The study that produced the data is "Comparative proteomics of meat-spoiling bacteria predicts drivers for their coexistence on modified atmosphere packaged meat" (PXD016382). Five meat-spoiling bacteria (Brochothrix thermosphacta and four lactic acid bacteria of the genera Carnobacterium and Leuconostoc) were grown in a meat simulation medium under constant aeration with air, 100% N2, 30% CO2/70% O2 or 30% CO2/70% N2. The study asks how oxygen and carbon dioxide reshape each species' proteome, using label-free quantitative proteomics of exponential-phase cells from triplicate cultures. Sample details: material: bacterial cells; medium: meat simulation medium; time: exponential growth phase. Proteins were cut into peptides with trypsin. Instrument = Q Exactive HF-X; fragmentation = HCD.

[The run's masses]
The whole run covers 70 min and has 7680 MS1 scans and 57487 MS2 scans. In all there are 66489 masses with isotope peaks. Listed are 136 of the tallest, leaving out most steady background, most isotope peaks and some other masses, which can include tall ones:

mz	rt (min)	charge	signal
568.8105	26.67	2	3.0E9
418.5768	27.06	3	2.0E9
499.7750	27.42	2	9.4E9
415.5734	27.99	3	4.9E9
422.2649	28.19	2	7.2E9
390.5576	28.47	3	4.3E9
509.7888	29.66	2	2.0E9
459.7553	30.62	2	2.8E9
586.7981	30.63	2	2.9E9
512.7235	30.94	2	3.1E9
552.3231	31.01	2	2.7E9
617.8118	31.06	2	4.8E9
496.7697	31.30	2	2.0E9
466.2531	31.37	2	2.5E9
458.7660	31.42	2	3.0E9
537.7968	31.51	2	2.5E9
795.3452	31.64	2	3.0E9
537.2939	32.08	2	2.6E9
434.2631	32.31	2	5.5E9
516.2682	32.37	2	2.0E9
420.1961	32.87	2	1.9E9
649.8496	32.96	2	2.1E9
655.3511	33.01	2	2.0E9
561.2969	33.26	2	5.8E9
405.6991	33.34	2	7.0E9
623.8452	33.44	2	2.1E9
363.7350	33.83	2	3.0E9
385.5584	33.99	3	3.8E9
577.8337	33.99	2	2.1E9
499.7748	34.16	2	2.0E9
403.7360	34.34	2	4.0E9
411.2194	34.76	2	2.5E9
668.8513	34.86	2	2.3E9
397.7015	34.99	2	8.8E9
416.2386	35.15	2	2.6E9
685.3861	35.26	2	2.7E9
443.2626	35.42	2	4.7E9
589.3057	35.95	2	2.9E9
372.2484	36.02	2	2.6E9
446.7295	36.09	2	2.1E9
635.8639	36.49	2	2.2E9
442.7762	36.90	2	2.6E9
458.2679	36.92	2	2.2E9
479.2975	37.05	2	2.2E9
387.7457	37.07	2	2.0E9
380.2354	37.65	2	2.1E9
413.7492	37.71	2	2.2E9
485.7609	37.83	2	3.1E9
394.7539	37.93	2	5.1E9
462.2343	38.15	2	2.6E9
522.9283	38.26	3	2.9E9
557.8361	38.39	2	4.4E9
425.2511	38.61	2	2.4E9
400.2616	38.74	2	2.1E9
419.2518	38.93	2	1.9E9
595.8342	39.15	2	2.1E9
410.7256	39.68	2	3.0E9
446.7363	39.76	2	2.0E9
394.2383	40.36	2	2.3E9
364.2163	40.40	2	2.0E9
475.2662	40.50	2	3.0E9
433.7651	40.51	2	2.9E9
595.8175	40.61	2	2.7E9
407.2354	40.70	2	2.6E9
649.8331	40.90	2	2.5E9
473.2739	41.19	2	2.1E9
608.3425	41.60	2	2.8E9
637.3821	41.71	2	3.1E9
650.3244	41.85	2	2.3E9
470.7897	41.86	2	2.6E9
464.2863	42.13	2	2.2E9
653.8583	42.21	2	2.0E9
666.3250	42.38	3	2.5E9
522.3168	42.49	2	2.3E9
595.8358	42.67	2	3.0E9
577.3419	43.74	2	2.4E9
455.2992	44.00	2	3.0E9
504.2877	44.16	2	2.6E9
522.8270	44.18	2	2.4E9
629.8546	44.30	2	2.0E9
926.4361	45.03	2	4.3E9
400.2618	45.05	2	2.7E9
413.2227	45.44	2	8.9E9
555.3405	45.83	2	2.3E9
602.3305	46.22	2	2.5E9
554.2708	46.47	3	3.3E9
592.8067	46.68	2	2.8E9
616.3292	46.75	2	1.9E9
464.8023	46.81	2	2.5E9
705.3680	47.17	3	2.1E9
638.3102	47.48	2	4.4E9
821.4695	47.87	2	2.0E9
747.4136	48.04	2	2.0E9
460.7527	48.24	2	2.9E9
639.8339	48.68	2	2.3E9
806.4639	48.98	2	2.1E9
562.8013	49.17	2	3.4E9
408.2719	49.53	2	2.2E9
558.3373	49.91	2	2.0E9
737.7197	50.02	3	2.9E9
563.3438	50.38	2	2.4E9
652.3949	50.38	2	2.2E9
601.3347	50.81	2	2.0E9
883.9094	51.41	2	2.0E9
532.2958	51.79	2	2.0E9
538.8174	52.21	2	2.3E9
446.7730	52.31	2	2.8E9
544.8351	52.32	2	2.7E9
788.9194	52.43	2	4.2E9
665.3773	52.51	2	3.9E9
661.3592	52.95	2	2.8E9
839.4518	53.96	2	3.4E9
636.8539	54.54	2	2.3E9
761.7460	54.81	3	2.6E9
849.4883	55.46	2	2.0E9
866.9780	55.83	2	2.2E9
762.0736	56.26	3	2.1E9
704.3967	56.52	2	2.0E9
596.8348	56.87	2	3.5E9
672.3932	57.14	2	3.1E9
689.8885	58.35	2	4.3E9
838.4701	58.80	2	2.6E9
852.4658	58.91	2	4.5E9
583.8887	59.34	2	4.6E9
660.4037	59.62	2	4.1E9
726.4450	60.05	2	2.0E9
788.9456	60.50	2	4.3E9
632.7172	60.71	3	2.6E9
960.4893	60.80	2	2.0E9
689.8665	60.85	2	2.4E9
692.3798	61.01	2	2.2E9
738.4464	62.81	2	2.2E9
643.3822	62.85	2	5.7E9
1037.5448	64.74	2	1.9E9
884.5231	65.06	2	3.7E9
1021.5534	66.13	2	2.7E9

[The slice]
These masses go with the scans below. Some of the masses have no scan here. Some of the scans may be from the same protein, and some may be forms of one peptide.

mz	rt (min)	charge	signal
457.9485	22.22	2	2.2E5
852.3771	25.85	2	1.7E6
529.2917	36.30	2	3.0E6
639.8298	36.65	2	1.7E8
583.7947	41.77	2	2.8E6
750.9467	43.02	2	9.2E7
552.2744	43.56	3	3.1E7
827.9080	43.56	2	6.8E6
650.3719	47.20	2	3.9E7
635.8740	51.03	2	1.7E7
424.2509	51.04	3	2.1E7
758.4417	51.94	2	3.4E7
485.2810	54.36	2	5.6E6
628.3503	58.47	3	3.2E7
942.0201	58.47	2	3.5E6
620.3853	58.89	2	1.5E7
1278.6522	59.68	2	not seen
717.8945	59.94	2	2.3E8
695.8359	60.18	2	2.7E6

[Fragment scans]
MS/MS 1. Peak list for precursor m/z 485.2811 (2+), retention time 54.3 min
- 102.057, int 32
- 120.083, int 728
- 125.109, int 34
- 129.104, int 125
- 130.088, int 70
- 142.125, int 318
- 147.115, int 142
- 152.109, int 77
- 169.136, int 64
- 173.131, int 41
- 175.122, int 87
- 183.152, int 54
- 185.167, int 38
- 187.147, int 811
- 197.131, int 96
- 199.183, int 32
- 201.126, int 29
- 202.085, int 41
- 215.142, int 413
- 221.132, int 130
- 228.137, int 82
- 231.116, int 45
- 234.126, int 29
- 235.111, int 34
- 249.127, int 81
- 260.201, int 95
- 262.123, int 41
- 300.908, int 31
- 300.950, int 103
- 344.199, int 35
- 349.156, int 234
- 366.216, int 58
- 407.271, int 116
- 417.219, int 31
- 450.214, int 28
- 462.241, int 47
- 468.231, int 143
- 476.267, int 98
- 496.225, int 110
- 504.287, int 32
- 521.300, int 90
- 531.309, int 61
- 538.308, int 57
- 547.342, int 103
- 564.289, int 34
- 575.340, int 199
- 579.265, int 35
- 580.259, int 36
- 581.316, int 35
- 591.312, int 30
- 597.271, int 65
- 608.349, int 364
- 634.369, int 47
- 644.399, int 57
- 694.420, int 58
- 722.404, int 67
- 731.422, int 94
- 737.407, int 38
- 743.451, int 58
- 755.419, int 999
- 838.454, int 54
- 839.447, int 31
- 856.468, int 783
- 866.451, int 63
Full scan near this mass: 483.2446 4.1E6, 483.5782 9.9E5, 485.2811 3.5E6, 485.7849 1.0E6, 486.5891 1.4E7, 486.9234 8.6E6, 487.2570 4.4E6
What each peak is: 147.115 is y1, 260.201 is y2, 407.271 is y3, 608.349 is y5, 755.419 is y6, 856.468 is y7, 215.142 is b2, 129.104 is y1-18, 130.088 is y1-17, 504.287 is y4-17, 737.407 is y6-18, 838.454 is y7-18, 839.447 is y7-17, 197.131 is b2-18, 344.199 is b3-18, 187.147 is a2, 202.085 is int. SN, 221.132 is int. TF-28, 231.116 is int. TF-18, 234.126 is int. NF-28, 235.111 is int. FS, 249.127 is int. TF, 262.123 is int. NF, 349.156 is int. FSN, 462.241 is int. SNFL, 496.225 is int. FSNF, 120.083 is immonium F
Top candidate: ITFSNFLK 99%
Protein: Lipoprotein (CNY62_11720, A0A1D2LD85)

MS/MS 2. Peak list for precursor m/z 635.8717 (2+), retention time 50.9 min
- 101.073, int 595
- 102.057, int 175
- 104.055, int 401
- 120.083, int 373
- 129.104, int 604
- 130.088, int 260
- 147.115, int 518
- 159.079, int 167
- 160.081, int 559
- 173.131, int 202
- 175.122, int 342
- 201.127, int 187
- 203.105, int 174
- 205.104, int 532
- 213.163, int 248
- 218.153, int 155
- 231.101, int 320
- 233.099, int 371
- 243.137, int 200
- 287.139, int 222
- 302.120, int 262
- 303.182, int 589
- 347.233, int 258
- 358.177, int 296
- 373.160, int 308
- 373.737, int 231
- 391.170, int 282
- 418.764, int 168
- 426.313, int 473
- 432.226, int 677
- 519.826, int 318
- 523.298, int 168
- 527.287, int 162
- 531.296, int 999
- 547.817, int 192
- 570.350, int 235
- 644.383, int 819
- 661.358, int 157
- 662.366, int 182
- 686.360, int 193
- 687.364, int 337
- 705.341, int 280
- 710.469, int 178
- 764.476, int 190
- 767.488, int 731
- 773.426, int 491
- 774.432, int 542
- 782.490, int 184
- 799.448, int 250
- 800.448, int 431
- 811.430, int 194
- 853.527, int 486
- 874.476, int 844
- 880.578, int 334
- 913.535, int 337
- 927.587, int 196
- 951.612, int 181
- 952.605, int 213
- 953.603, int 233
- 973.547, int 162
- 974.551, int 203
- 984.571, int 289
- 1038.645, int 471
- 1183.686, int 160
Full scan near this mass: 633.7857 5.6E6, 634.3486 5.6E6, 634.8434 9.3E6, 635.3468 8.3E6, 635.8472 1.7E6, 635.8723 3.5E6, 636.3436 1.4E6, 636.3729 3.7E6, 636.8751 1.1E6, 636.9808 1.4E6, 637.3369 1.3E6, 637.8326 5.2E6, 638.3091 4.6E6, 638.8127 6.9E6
What each peak is: 147.115 is y1, 347.233 is y3, 710.469 is y6, 767.488 is y7, 880.578 is y8, 951.612 is y9, 1038.645 is y10, 519.826 is y10^2, 570.350 is y11^2, 233.099 is b2, 391.170 is b4, 811.430 is b8, 129.104 is y1-18, 130.088 is y1-17, 302.120 is b3-18, 373.160 is b4-18, 205.104 is a2, 104.055 is immonium M
Top candidate: MTSAIGHLLSIK 99%
Protein: DegV family protein (CNY62_10915, A0A1D2KZS7)

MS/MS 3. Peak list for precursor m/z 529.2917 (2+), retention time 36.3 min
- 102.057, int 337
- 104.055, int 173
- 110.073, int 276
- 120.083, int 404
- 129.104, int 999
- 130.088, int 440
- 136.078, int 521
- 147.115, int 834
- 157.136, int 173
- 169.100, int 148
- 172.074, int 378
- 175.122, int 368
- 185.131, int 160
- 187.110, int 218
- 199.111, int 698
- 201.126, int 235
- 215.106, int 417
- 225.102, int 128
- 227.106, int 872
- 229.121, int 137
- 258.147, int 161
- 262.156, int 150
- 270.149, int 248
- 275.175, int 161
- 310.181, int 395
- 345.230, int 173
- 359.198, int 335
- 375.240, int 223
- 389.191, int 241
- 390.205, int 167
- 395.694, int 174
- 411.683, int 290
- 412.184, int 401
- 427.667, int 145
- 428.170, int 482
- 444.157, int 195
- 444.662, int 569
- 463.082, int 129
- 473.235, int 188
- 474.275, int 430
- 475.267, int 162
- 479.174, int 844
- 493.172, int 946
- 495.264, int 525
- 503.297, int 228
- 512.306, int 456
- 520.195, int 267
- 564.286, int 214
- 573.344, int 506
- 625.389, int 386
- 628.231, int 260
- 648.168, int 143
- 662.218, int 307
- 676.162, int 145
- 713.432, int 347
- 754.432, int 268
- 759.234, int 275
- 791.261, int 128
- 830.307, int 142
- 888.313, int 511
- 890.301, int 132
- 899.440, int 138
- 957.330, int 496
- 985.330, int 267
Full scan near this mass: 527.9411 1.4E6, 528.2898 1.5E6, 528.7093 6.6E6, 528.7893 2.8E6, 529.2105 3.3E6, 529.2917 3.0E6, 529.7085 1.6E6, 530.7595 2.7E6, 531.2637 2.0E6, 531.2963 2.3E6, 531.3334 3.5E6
What each peak is: 147.115 is y1, 275.175 is y2, 390.205 is y3, 503.297 is y4, 713.432 is y6, 215.106 is b2, 129.104 is y1-18, 130.088 is y1-17, 258.147 is y2-17, 187.110 is a2, 102.057 is immonium E
Top candidate: VDEPIIDQK via the M+1 peak 80%
Protein: Serine/threonine-protein kinase PrkC (CNY62_11790, A0A1D2LDL6), if the peptide is right

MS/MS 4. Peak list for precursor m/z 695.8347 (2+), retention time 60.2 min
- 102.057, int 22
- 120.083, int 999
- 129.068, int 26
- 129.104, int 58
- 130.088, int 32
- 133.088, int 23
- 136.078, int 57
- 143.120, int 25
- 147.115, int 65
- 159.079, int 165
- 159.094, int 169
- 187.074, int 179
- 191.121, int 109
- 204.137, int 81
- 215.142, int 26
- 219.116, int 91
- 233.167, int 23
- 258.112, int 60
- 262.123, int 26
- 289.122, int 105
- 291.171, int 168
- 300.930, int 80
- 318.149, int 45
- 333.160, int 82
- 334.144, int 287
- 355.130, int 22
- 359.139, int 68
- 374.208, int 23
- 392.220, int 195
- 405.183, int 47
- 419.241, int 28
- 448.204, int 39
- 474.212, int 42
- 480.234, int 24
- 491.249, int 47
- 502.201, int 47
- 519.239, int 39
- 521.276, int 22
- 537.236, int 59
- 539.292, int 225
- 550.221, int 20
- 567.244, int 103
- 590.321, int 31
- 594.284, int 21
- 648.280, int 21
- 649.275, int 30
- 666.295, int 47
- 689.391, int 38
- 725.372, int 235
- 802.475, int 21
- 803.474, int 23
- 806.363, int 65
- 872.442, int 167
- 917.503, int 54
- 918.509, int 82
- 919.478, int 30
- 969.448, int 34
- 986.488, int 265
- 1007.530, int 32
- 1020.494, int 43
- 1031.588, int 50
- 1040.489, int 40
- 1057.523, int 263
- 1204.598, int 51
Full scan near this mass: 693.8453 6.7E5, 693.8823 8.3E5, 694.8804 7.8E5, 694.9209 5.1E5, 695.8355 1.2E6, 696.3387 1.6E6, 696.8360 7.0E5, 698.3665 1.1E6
What each peak is: 147.115 is y1, 204.137 is y2, 291.171 is y3, 392.220 is y4, 539.292 is y5, 725.372 is y6, 872.442 is y7, 986.488 is y8, 1057.523 is y9, 1204.598 is y10, 187.074 is b2, 334.144 is b3, 405.183 is b4, 666.295 is b6, 129.104 is y1-18, 130.088 is y1-17, 374.208 is y4-18, 521.276 is y5-18, 1040.489 is y9-17, 594.284 is y10-17^2, 502.201 is b5-17, 649.275 is b6-17, 159.079 is a2, 191.121 is int. AF-28, 219.116 is int. AF, 262.123 is int. NF, 333.160 is int. FAN, 448.204 is int. NFW, 480.234 is int. FANF, 519.239 is int. ANFW, 120.083 is immonium F, 159.094 is immonium W
Top candidate: DAFANFWFTSGK 99%
Protein: Lipoprotein (CNY62_11720, A0A1D2LD85)

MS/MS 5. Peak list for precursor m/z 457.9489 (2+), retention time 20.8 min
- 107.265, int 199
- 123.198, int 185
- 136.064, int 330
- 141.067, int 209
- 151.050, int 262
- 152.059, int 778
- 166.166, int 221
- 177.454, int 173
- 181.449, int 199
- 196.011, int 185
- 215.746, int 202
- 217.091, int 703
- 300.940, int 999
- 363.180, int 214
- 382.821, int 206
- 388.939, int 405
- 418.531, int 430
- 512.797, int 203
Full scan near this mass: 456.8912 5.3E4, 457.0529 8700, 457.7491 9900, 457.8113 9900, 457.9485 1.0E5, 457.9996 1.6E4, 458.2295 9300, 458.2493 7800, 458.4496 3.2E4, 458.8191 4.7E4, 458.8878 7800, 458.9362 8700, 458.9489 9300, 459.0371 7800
What each peak is: nothing assigned
Top candidate: not identified

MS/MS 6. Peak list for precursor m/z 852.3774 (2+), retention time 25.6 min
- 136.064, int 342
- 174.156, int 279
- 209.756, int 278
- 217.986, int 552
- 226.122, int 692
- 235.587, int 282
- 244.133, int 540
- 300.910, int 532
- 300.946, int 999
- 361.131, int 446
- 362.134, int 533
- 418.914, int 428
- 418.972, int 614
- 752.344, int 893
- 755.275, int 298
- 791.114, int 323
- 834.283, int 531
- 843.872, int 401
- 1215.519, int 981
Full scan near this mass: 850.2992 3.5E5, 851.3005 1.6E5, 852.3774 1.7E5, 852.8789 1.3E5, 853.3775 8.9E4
What each peak is: nothing assigned
Top candidate: none found

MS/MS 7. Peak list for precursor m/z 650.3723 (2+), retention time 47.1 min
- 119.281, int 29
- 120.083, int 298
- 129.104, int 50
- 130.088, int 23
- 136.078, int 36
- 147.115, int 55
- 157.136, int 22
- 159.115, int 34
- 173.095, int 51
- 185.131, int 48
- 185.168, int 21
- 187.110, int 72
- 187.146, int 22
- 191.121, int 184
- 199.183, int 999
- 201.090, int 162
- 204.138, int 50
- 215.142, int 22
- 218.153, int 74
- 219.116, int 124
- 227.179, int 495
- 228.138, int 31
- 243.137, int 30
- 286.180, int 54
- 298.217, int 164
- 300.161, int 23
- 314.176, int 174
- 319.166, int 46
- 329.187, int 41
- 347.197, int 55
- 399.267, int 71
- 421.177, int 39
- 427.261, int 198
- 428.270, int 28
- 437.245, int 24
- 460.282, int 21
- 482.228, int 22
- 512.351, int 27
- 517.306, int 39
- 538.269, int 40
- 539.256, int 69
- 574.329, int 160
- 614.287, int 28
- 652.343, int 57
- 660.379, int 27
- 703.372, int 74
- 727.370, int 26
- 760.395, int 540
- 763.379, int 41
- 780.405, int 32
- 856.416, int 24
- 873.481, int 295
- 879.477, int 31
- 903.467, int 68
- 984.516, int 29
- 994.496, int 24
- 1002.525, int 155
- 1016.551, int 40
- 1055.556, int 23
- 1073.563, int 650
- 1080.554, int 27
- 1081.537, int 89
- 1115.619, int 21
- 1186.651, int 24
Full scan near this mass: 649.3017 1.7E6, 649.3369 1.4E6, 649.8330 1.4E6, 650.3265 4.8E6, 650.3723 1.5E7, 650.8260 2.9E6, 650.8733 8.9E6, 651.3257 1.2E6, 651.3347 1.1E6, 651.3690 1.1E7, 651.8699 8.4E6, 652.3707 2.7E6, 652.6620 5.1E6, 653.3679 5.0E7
What each peak is: 147.115 is y1, 218.153 is y2, 347.197 is y3, 460.282 is y4, 517.306 is y5, 574.329 is y6, 703.372 is y7, 760.395 is y8, 873.481 is y9, 437.245 is y9^2, 1002.525 is y10, 1073.563 is y11, 1186.651 is y12, 227.179 is b2, 298.217 is b3, 427.261 is b4, 129.104 is y1-18, 130.088 is y1-17, 329.187 is y3-18, 984.516 is y10-18, 1055.556 is y11-18, 199.183 is a2, 399.267 is a4, 157.136 is int. IA-28, 173.095 is int. AE-28, 185.131 is int. IA, 201.090 is int. AE, 215.142 is int. EL-28, 228.138 is int. GGL, 243.137 is int. EL, 300.161 is int. ELG, 314.176 is int. IAE
Top candidate: LIAELGEGGLEAK 99%
Protein: DegV family protein (CNY62_10915, A0A1D2KZS7)

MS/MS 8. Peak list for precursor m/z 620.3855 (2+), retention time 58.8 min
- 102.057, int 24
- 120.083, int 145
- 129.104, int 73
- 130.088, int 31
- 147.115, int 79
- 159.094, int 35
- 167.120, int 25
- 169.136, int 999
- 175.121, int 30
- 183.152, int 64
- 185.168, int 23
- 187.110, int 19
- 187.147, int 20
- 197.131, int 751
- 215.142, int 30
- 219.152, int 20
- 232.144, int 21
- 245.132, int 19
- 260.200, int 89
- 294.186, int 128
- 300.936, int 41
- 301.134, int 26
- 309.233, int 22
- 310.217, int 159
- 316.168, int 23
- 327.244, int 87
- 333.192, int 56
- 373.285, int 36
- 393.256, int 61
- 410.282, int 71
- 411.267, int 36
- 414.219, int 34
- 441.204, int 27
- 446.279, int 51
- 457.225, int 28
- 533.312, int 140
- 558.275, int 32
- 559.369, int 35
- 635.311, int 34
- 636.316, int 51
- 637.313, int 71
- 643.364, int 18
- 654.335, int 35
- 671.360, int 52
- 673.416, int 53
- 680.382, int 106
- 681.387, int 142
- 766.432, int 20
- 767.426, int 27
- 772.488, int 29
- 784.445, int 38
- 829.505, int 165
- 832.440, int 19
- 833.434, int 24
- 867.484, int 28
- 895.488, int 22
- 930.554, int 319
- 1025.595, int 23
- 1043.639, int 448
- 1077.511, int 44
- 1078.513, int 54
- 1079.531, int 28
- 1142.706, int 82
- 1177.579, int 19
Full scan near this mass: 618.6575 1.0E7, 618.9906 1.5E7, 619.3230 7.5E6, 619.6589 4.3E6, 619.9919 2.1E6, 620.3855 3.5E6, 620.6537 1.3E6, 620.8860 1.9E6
What each peak is: 147.115 is y1, 260.200 is y2, 373.285 is y3, 559.369 is y4, 673.416 is y5, 772.488 is y6, 829.505 is y7, 930.554 is y8, 1043.639 is y9, 1142.706 is y10, 197.131 is b2, 310.217 is b3, 411.267 is b4, 867.484 is b8, 129.104 is y1-18, 130.088 is y1-17, 393.256 is b4-18, 169.136 is a2, 187.147 is int. LT-28, 215.142 is int. LT, 301.134 is int. NW, 414.219 is int. NWI, 457.225 is int. GVNW, 159.094 is immonium W
Top candidate: PVLTGVNWILK 99%
Protein: Beta sliding clamp (dnaN, A0A2X0S664)

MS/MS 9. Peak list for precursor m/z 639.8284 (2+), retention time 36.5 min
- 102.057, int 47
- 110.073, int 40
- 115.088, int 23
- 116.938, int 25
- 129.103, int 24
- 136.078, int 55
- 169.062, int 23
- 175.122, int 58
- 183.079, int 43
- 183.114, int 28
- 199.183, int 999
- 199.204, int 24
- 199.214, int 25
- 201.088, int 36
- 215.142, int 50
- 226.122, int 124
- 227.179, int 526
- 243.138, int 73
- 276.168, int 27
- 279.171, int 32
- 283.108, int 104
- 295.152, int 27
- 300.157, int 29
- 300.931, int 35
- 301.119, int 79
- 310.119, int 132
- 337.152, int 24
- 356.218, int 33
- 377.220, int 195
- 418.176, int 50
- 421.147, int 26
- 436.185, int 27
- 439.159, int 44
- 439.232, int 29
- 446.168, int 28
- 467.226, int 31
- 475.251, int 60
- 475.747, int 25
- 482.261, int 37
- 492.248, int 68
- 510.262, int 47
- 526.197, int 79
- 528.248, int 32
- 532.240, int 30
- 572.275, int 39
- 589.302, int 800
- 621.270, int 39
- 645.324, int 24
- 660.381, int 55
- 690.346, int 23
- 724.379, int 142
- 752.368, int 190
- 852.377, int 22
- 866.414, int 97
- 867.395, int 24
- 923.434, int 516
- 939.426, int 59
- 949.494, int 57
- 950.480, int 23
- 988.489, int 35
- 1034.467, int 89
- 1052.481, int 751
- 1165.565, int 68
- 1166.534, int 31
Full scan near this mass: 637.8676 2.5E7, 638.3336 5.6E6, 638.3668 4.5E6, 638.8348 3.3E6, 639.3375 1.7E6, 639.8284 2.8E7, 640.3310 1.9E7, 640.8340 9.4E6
What each peak is: 175.122 is y1, 276.168 is y2, 377.220 is y3, 492.248 is y4, 589.302 is y5, 295.152 is y5^2, 752.368 is y6, 866.414 is y7, 923.434 is y8, 1052.481 is y9, 1165.565 is y10, 227.179 is b2, 572.275 is y5-17, 1034.467 is y9-18, 510.262 is b5-17, 199.183 is a2, 215.142 is int. LE-28, 243.138 is int. LE, 283.108 is int. EGN-18, 301.119 is int. EGN, 102.057 is immonium E, 136.078 is immonium Y
Top candidate: LLEGNYPDTTR 99%
Protein: Beta sliding clamp (dnaN, A0A2X0S664)

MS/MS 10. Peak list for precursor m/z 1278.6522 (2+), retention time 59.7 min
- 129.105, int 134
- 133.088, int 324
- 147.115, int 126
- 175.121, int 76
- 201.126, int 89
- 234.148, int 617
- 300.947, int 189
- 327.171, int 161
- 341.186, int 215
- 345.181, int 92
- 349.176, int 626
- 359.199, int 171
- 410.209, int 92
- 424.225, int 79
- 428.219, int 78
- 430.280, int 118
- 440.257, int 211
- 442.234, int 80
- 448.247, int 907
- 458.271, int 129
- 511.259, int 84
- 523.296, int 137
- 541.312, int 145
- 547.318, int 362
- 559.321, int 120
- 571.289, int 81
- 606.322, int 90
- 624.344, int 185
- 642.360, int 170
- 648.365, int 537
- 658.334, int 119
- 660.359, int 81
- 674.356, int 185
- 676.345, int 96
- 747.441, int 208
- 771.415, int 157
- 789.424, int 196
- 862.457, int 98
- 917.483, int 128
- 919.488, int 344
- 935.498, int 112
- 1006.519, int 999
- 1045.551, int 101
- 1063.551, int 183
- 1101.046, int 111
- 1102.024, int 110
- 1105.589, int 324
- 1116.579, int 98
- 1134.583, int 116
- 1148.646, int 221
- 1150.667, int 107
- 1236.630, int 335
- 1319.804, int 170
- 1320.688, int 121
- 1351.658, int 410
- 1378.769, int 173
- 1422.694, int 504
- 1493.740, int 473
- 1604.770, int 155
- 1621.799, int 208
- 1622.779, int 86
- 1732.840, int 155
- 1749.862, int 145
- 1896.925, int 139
What each peak is: 147.115 is y1, 234.148 is y2, 349.176 is y3, 448.247 is y4, 547.318 is y5, 648.365 is y6, 747.441 is y7, 862.457 is y8, 919.488 is y9, 1006.519 is y10, 1105.589 is y11, 1236.630 is y12, 1351.658 is y13, 1422.694 is y14, 1493.740 is y15, 1621.799 is y16, 1749.862 is y17, 1896.925 is y18, 201.126 is b2, 359.199 is b4, 458.271 is b5, 559.321 is b6, 660.359 is b7, 935.498 is b9, 1063.551 is b10, 1134.583 is b11, 129.105 is y1-18, 1604.770 is y16-17, 1732.840 is y17-17, 341.186 is b4-18, 440.257 is b5-18, 541.312 is b6-18, 642.360 is b7-18, 789.424 is b8-18, 917.483 is b9-18, 1045.551 is b10-18, 1116.579 is b11-18, 345.181 is int. SGTV
Top candidate: LSGTVTTFQQAADMVSGDVTVVDSK 99%
Protein: DegV family protein (CNY62_10915, A0A1D2KZS7)

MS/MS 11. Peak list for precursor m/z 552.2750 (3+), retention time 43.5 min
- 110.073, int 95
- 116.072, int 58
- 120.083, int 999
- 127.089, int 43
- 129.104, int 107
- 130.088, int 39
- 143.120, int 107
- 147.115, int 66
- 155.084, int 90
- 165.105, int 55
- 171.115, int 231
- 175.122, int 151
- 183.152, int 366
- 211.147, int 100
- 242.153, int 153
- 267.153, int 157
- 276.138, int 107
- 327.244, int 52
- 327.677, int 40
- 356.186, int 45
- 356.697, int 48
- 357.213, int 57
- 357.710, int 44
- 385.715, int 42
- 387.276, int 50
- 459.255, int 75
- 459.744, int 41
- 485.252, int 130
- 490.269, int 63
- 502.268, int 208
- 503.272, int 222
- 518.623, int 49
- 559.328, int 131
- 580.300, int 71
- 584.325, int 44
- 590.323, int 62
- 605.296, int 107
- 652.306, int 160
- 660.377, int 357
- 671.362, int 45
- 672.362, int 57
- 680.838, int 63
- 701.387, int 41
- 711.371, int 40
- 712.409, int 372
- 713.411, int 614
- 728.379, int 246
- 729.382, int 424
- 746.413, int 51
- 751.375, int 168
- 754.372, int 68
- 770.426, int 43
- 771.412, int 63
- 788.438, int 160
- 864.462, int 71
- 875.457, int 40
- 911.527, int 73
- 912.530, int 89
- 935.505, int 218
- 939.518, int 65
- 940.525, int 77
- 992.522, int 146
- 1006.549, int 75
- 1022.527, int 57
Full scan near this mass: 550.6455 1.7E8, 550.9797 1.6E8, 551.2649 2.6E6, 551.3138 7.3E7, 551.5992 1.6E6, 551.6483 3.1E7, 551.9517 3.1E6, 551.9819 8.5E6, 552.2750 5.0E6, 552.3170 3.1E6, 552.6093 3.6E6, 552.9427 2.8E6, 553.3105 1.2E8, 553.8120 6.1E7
What each peak is: 147.115 is y1, 590.323 is y5, 746.413 is y7, 875.457 is y8, 1022.527 is y9, 580.300 is y10^2, 680.838 is y12^2, 754.372 is y13^2, 129.104 is y1-18, 130.088 is y1-17, 672.362 is y6-17, 729.382 is y7-17, 267.153 is a2, 110.073 is immonium H, 120.083 is immonium F
Top candidate: FFNSHFEGVTENVK 99%
Protein: DegV family protein (CNY62_10915, A0A1D2KZS7)

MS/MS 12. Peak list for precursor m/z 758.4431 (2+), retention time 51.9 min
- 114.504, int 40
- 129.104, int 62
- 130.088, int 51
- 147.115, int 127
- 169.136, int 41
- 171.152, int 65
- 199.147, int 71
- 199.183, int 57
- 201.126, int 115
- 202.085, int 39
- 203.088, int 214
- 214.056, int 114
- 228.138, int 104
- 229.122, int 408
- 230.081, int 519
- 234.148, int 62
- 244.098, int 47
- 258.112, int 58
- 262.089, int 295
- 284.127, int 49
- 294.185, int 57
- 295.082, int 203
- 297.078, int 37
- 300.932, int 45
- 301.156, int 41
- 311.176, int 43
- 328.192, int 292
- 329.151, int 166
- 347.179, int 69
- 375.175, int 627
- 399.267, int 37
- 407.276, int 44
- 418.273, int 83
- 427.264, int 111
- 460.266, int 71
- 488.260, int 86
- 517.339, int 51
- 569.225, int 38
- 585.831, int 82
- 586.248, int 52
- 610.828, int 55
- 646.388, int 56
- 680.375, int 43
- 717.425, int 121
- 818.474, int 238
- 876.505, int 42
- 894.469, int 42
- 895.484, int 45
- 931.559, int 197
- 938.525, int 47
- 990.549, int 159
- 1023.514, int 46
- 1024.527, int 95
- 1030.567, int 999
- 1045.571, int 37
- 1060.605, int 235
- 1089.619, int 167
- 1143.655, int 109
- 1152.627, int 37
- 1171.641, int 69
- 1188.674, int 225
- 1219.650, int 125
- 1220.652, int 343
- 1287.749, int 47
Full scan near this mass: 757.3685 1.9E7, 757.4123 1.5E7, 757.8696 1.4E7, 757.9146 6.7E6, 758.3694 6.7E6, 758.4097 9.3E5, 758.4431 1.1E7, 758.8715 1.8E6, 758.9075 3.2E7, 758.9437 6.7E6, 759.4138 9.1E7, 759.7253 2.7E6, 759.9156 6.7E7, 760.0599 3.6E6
What each peak is: 147.115 is y1, 294.185 is y2, 876.505 is y7, 990.549 is y8, 1089.619 is y9, 1287.749 is y11, 229.122 is b2, 328.192 is b3, 427.264 is b4, 129.104 is y1-18, 130.088 is y1-17, 201.126 is a2, 399.267 is a4
Top candidate: VEVVVNNNQILFK 99%
Protein: Beta sliding clamp (dnaN, A0A2X0S664)
Probable co-eluting peptide: DNVQELTAEVTAVK, 2+, precursor 758.91. Ions: 230.081 is b2, 329.151 is b3, 418.273 is y4, 517.339 is y5, 646.388 is y6, 717.425 is y7, 818.474 is y8, 931.559 is y9, 1060.605 is y10

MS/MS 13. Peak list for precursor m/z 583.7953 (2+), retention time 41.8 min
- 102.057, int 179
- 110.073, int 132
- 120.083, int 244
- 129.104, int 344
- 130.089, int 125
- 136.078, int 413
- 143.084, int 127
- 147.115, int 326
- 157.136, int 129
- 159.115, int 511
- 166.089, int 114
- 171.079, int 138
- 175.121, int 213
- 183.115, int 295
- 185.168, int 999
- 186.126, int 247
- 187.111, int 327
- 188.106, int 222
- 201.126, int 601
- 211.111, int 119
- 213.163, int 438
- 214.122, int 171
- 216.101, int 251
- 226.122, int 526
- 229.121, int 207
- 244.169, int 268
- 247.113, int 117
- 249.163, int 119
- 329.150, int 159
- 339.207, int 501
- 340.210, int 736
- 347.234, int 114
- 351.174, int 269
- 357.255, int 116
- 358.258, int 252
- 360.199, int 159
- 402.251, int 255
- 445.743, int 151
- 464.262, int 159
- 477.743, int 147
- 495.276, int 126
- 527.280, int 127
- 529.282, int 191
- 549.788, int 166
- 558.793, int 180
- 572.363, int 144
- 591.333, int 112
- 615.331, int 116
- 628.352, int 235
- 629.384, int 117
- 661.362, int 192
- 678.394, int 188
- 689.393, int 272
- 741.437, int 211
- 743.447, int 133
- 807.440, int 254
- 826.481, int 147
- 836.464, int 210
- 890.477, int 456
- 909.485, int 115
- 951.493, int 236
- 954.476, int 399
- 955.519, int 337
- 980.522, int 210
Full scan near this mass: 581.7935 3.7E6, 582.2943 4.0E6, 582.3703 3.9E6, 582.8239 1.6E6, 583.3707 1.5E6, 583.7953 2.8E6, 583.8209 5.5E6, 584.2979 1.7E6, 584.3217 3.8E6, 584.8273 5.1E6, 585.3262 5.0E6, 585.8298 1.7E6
What each peak is: 147.115 is y1, 347.234 is y3, 689.393 is y7, 836.464 is y8, 951.493 is y9, 216.101 is b2, 129.104 is y1-18, 130.089 is y1-17, 188.106 is a2, 120.083 is immonium F
Top candidate: NTDFGDGITVK 90%
Protein: SSD domain-containing protein (CNY62_04880, A0A1D2LNN9)

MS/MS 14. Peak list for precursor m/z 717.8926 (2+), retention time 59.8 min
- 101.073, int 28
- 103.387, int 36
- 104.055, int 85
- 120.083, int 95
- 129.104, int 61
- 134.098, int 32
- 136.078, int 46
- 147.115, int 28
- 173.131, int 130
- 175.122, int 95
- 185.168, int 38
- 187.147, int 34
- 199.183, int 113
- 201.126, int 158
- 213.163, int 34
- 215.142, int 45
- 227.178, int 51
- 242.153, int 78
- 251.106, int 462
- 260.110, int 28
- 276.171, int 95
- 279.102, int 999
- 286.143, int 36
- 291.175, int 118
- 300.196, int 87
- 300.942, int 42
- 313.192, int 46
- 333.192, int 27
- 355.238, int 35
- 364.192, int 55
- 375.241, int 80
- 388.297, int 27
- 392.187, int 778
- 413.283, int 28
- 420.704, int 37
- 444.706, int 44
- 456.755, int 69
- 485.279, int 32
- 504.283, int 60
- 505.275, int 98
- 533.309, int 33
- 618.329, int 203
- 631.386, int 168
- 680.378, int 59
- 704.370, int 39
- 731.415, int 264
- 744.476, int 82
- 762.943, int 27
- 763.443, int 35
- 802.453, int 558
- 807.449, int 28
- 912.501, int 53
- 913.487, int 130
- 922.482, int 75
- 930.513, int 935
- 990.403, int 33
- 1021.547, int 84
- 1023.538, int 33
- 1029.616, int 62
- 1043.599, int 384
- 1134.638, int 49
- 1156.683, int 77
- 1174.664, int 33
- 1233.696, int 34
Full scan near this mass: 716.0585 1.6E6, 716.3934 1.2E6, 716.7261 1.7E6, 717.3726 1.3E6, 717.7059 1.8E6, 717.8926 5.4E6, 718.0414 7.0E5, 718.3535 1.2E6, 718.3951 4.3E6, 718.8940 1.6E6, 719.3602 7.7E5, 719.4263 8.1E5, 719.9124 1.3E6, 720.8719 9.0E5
What each peak is: 175.122 is y1, 276.171 is y2, 375.241 is y3, 504.283 is y4, 618.329 is y5, 731.415 is y6, 802.453 is y7, 930.513 is y8, 1043.599 is y9, 1156.683 is y10, 279.102 is b2, 392.187 is b3, 505.275 is b4, 704.370 is b6, 912.501 is y8-18, 456.755 is y8-18^2, 913.487 is b8-18, 251.106 is a2, 364.192 is a3, 199.183 is int. LI-28, 227.178 is int. LI, 242.153 is int. IQ, 313.192 is int. IQA, 355.238 is int. LIQ, 101.073 is immonium Q, 136.078 is immonium Y
Top candidate: DYLIQALNEVTR 99%
Protein: Beta sliding clamp (dnaN, A0A2X0S664)
Probable co-eluting peptide: TVVLVDDVLFTGR, 2+, precursor 717.42. Ions: 201.126 is b2, 300.196 is b3, 333.192 is y3, 413.283 is b4, 807.449 is y7, 922.482 is y8, 1021.547 is y9, 1134.638 is y10, 1233.696 is y11

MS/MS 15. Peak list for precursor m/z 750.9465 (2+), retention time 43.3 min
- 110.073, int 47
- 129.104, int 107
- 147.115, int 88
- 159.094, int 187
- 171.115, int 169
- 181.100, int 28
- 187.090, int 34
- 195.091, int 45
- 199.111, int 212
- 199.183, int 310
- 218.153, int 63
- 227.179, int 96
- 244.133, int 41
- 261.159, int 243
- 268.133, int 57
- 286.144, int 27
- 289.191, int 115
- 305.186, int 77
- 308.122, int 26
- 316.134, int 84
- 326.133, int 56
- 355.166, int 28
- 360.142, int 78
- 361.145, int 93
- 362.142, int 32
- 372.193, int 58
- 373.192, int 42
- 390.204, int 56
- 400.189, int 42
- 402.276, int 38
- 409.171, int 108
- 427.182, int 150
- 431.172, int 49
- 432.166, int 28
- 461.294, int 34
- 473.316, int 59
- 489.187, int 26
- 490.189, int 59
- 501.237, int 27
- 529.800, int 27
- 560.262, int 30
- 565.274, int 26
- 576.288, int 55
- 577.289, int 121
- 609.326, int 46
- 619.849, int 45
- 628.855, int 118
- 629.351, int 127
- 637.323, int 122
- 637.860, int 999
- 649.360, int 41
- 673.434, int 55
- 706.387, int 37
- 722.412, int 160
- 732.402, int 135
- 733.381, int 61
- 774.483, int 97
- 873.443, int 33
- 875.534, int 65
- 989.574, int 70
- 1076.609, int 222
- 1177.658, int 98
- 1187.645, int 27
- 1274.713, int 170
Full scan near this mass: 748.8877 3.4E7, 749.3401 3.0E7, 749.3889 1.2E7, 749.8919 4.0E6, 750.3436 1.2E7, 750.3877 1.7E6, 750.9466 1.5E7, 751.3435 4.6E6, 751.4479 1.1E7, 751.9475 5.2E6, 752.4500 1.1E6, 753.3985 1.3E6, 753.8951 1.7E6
What each peak is: 147.115 is y1, 218.153 is y2, 289.191 is y3, 402.276 is y4, 473.316 is y5, 673.434 is y7, 774.483 is y8, 875.534 is y9, 989.574 is y10, 1076.609 is y11, 1177.658 is y12, 1274.713 is y13, 637.860 is y13^2, 227.179 is b2, 129.104 is y1-18, 529.800 is y11-18^2, 628.855 is y13-18^2, 629.351 is y13-17^2, 199.183 is a2, 171.115 is int. VA, 181.100 is int. PT-18, 199.111 is int. PT, 268.133 is int. PTS-18, 286.144 is int. PTS, 400.189 is int. PTSN, 501.237 is int. PTSNT
Top candidate: LIPTSNTTTVAIAAK 99%
Protein: Beta sliding clamp (dnaN, A0A2X0S664)

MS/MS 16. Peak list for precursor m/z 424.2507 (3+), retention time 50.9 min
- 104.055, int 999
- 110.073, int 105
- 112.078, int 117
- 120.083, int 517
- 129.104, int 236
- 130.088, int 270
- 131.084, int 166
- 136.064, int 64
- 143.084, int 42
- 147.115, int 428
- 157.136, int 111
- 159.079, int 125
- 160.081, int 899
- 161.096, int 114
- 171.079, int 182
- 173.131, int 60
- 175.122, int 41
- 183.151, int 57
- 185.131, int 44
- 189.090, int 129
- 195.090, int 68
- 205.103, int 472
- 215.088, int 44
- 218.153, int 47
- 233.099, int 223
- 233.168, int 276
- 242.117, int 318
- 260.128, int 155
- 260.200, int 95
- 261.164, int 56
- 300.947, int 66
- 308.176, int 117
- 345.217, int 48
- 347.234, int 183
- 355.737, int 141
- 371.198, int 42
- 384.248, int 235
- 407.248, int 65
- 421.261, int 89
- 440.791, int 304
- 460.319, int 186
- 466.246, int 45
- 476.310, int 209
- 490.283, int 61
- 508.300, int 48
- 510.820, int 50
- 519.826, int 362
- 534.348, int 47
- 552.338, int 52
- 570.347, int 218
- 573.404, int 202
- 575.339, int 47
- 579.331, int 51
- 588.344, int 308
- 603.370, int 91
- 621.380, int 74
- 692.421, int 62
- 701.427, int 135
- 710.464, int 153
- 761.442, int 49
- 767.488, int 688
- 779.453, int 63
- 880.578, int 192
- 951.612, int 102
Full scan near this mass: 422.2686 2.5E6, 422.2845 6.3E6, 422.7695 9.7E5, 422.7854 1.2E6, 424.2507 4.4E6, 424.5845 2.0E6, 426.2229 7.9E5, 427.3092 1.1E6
Same neutral mass as scan 2, in a different charge state and at about the same time. Shared peaks include scan 2's y1, y3, y6, y7, y8, y9, y10^2 and y11^2.
What each peak is: 147.115 is y1, 260.200 is y2, 347.234 is y3, 460.319 is y4, 573.404 is y5, 710.464 is y6, 355.737 is y6^2, 767.488 is y7, 384.248 is y7^2, 880.578 is y8, 440.791 is y8^2, 951.612 is y9, 476.310 is y9^2, 519.826 is y10^2, 570.347 is y11^2, 233.099 is b2, 129.104 is y1-18, 130.088 is y1-17, 510.820 is y10-18^2, 215.088 is b2-18, 205.103 is a2, 131.084 is int. SA-28, 157.136 is int. AI-28, 159.079 is int. SA, 161.096 is int. TS-28, 171.079 is int. TS-18, 185.131 is int. AI, 189.090 is int. TS, 195.090 is int. GH, 242.117 is int. TSA-18, 260.128 is int. TSA, 308.176 is int. IGH, 421.261 is int. IGHL, 104.055 is immonium M, 110.073 is immonium H
Top candidate: MTSAIGHLLSIK 99%
Protein: DegV family protein (CNY62_10915, A0A1D2KZS7)

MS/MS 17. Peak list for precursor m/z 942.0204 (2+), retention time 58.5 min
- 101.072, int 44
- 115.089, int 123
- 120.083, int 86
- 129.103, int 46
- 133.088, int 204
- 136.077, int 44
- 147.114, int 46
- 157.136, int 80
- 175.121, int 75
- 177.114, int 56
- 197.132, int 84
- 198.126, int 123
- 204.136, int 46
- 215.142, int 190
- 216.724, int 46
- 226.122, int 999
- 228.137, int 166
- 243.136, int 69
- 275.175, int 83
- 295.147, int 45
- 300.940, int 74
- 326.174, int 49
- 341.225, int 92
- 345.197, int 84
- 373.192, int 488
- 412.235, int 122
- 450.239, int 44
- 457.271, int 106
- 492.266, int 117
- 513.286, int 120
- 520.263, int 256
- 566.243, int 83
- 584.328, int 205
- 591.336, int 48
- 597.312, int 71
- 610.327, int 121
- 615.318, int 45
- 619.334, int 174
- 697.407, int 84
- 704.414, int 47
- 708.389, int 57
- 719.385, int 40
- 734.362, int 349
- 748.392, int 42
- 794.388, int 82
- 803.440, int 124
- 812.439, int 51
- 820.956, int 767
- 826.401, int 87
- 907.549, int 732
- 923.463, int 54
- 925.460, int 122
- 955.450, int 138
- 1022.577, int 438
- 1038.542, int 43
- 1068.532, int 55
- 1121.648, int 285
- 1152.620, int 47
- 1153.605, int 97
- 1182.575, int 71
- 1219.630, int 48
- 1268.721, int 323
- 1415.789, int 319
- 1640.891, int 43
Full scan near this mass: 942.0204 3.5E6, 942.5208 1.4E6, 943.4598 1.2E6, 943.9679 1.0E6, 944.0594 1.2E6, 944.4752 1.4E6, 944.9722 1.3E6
What each peak is: 147.114 is y1, 204.136 is y2, 275.175 is y3, 412.235 is y4, 513.286 is y5, 584.328 is y6, 697.407 is y7, 907.549 is y9, 1022.577 is y10, 1121.648 is y11, 1268.721 is y12, 1415.789 is y13, 708.389 is y13^2, 1640.891 is y15, 820.956 is y15^2, 243.136 is b2, 615.318 is b5, 129.103 is y1-18, 812.439 is y15-17^2, 450.239 is b4-18, 597.312 is b5-18, 215.142 is a2, 198.126 is int. PQ-28, 226.122 is int. PQ, 295.147 is int. FF, 326.174 is int. DPI, 373.192 is int. PQF, 520.263 is int. PQFF, 619.334 is int. PQFFV, 734.362 is int. PQFFVD, 101.072 is immonium Q, 120.083 is immonium F
Top candidate: EIPQFFVDPIIATHAGK 99%
Protein: DegV family protein (CNY62_10915, A0A1D2KZS7)

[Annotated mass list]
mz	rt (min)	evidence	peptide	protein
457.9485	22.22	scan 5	no label	-
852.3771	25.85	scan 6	no label	-
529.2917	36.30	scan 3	VDEPIIDQK via the M+1 peak (uncertain)	Serine/threonine-protein kinase PrkC (A0A1D2LDL6), if the peptide is right
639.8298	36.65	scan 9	LLEGNYPDTTR	dnaN
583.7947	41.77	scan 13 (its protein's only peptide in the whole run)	NTDFGDGITVK	SSD domain-containing protein (A0A1D2LNN9) (rests on one peptide)
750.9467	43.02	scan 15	LIPTSNTTTVAIAAK	dnaN
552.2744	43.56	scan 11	FFNSHFEGVTENVK	DegV family protein (A0A1D2KZS7)
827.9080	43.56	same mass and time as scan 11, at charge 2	FFNSHFEGVTENVK	DegV family protein (A0A1D2KZS7)
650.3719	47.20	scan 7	LIAELGEGGLEAK	DegV family protein (A0A1D2KZS7)
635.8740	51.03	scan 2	MTSAIGHLLSIK	DegV family protein (A0A1D2KZS7)
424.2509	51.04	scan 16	MTSAIGHLLSIK	DegV family protein (A0A1D2KZS7)
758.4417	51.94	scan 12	VEVVVNNNQILFK	dnaN
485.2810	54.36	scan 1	ITFSNFLK	Lipoprotein (A0A1D2LD85)
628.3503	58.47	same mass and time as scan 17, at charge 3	EIPQFFVDPIIATHAGK	DegV family protein (A0A1D2KZS7)
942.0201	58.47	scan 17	EIPQFFVDPIIATHAGK	DegV family protein (A0A1D2KZS7)
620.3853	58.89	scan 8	PVLTGVNWILK	dnaN
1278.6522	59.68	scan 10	LSGTVTTFQQAADMVSGDVTVVDSK	DegV family protein (A0A1D2KZS7)
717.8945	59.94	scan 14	DYLIQALNEVTR	dnaN
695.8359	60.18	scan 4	DAFANFWFTSGK	Lipoprotein (A0A1D2LD85)

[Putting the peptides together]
- Scans 1 and 4: 2 peptides of Lipoprotein (CNY62_11720, A0A1D2LD85). These scans cover residues 92-103 and 160-167 of its 191 residues.
- Scans 2, 7, 10, 11, 16 and 17: 5 peptides of DegV family protein (CNY62_10915, A0A1D2KZS7). These scans cover residues 93-117, 175-199, 211-224 and 253-269 of its 279 residues.
- Scans 8, 9, 12, 14 and 15: 5 peptides of Beta sliding clamp (dnaN, A0A2X0S664). These scans cover residues 8-19, 160-170, 222-234 and 244-269 of its 381 residues.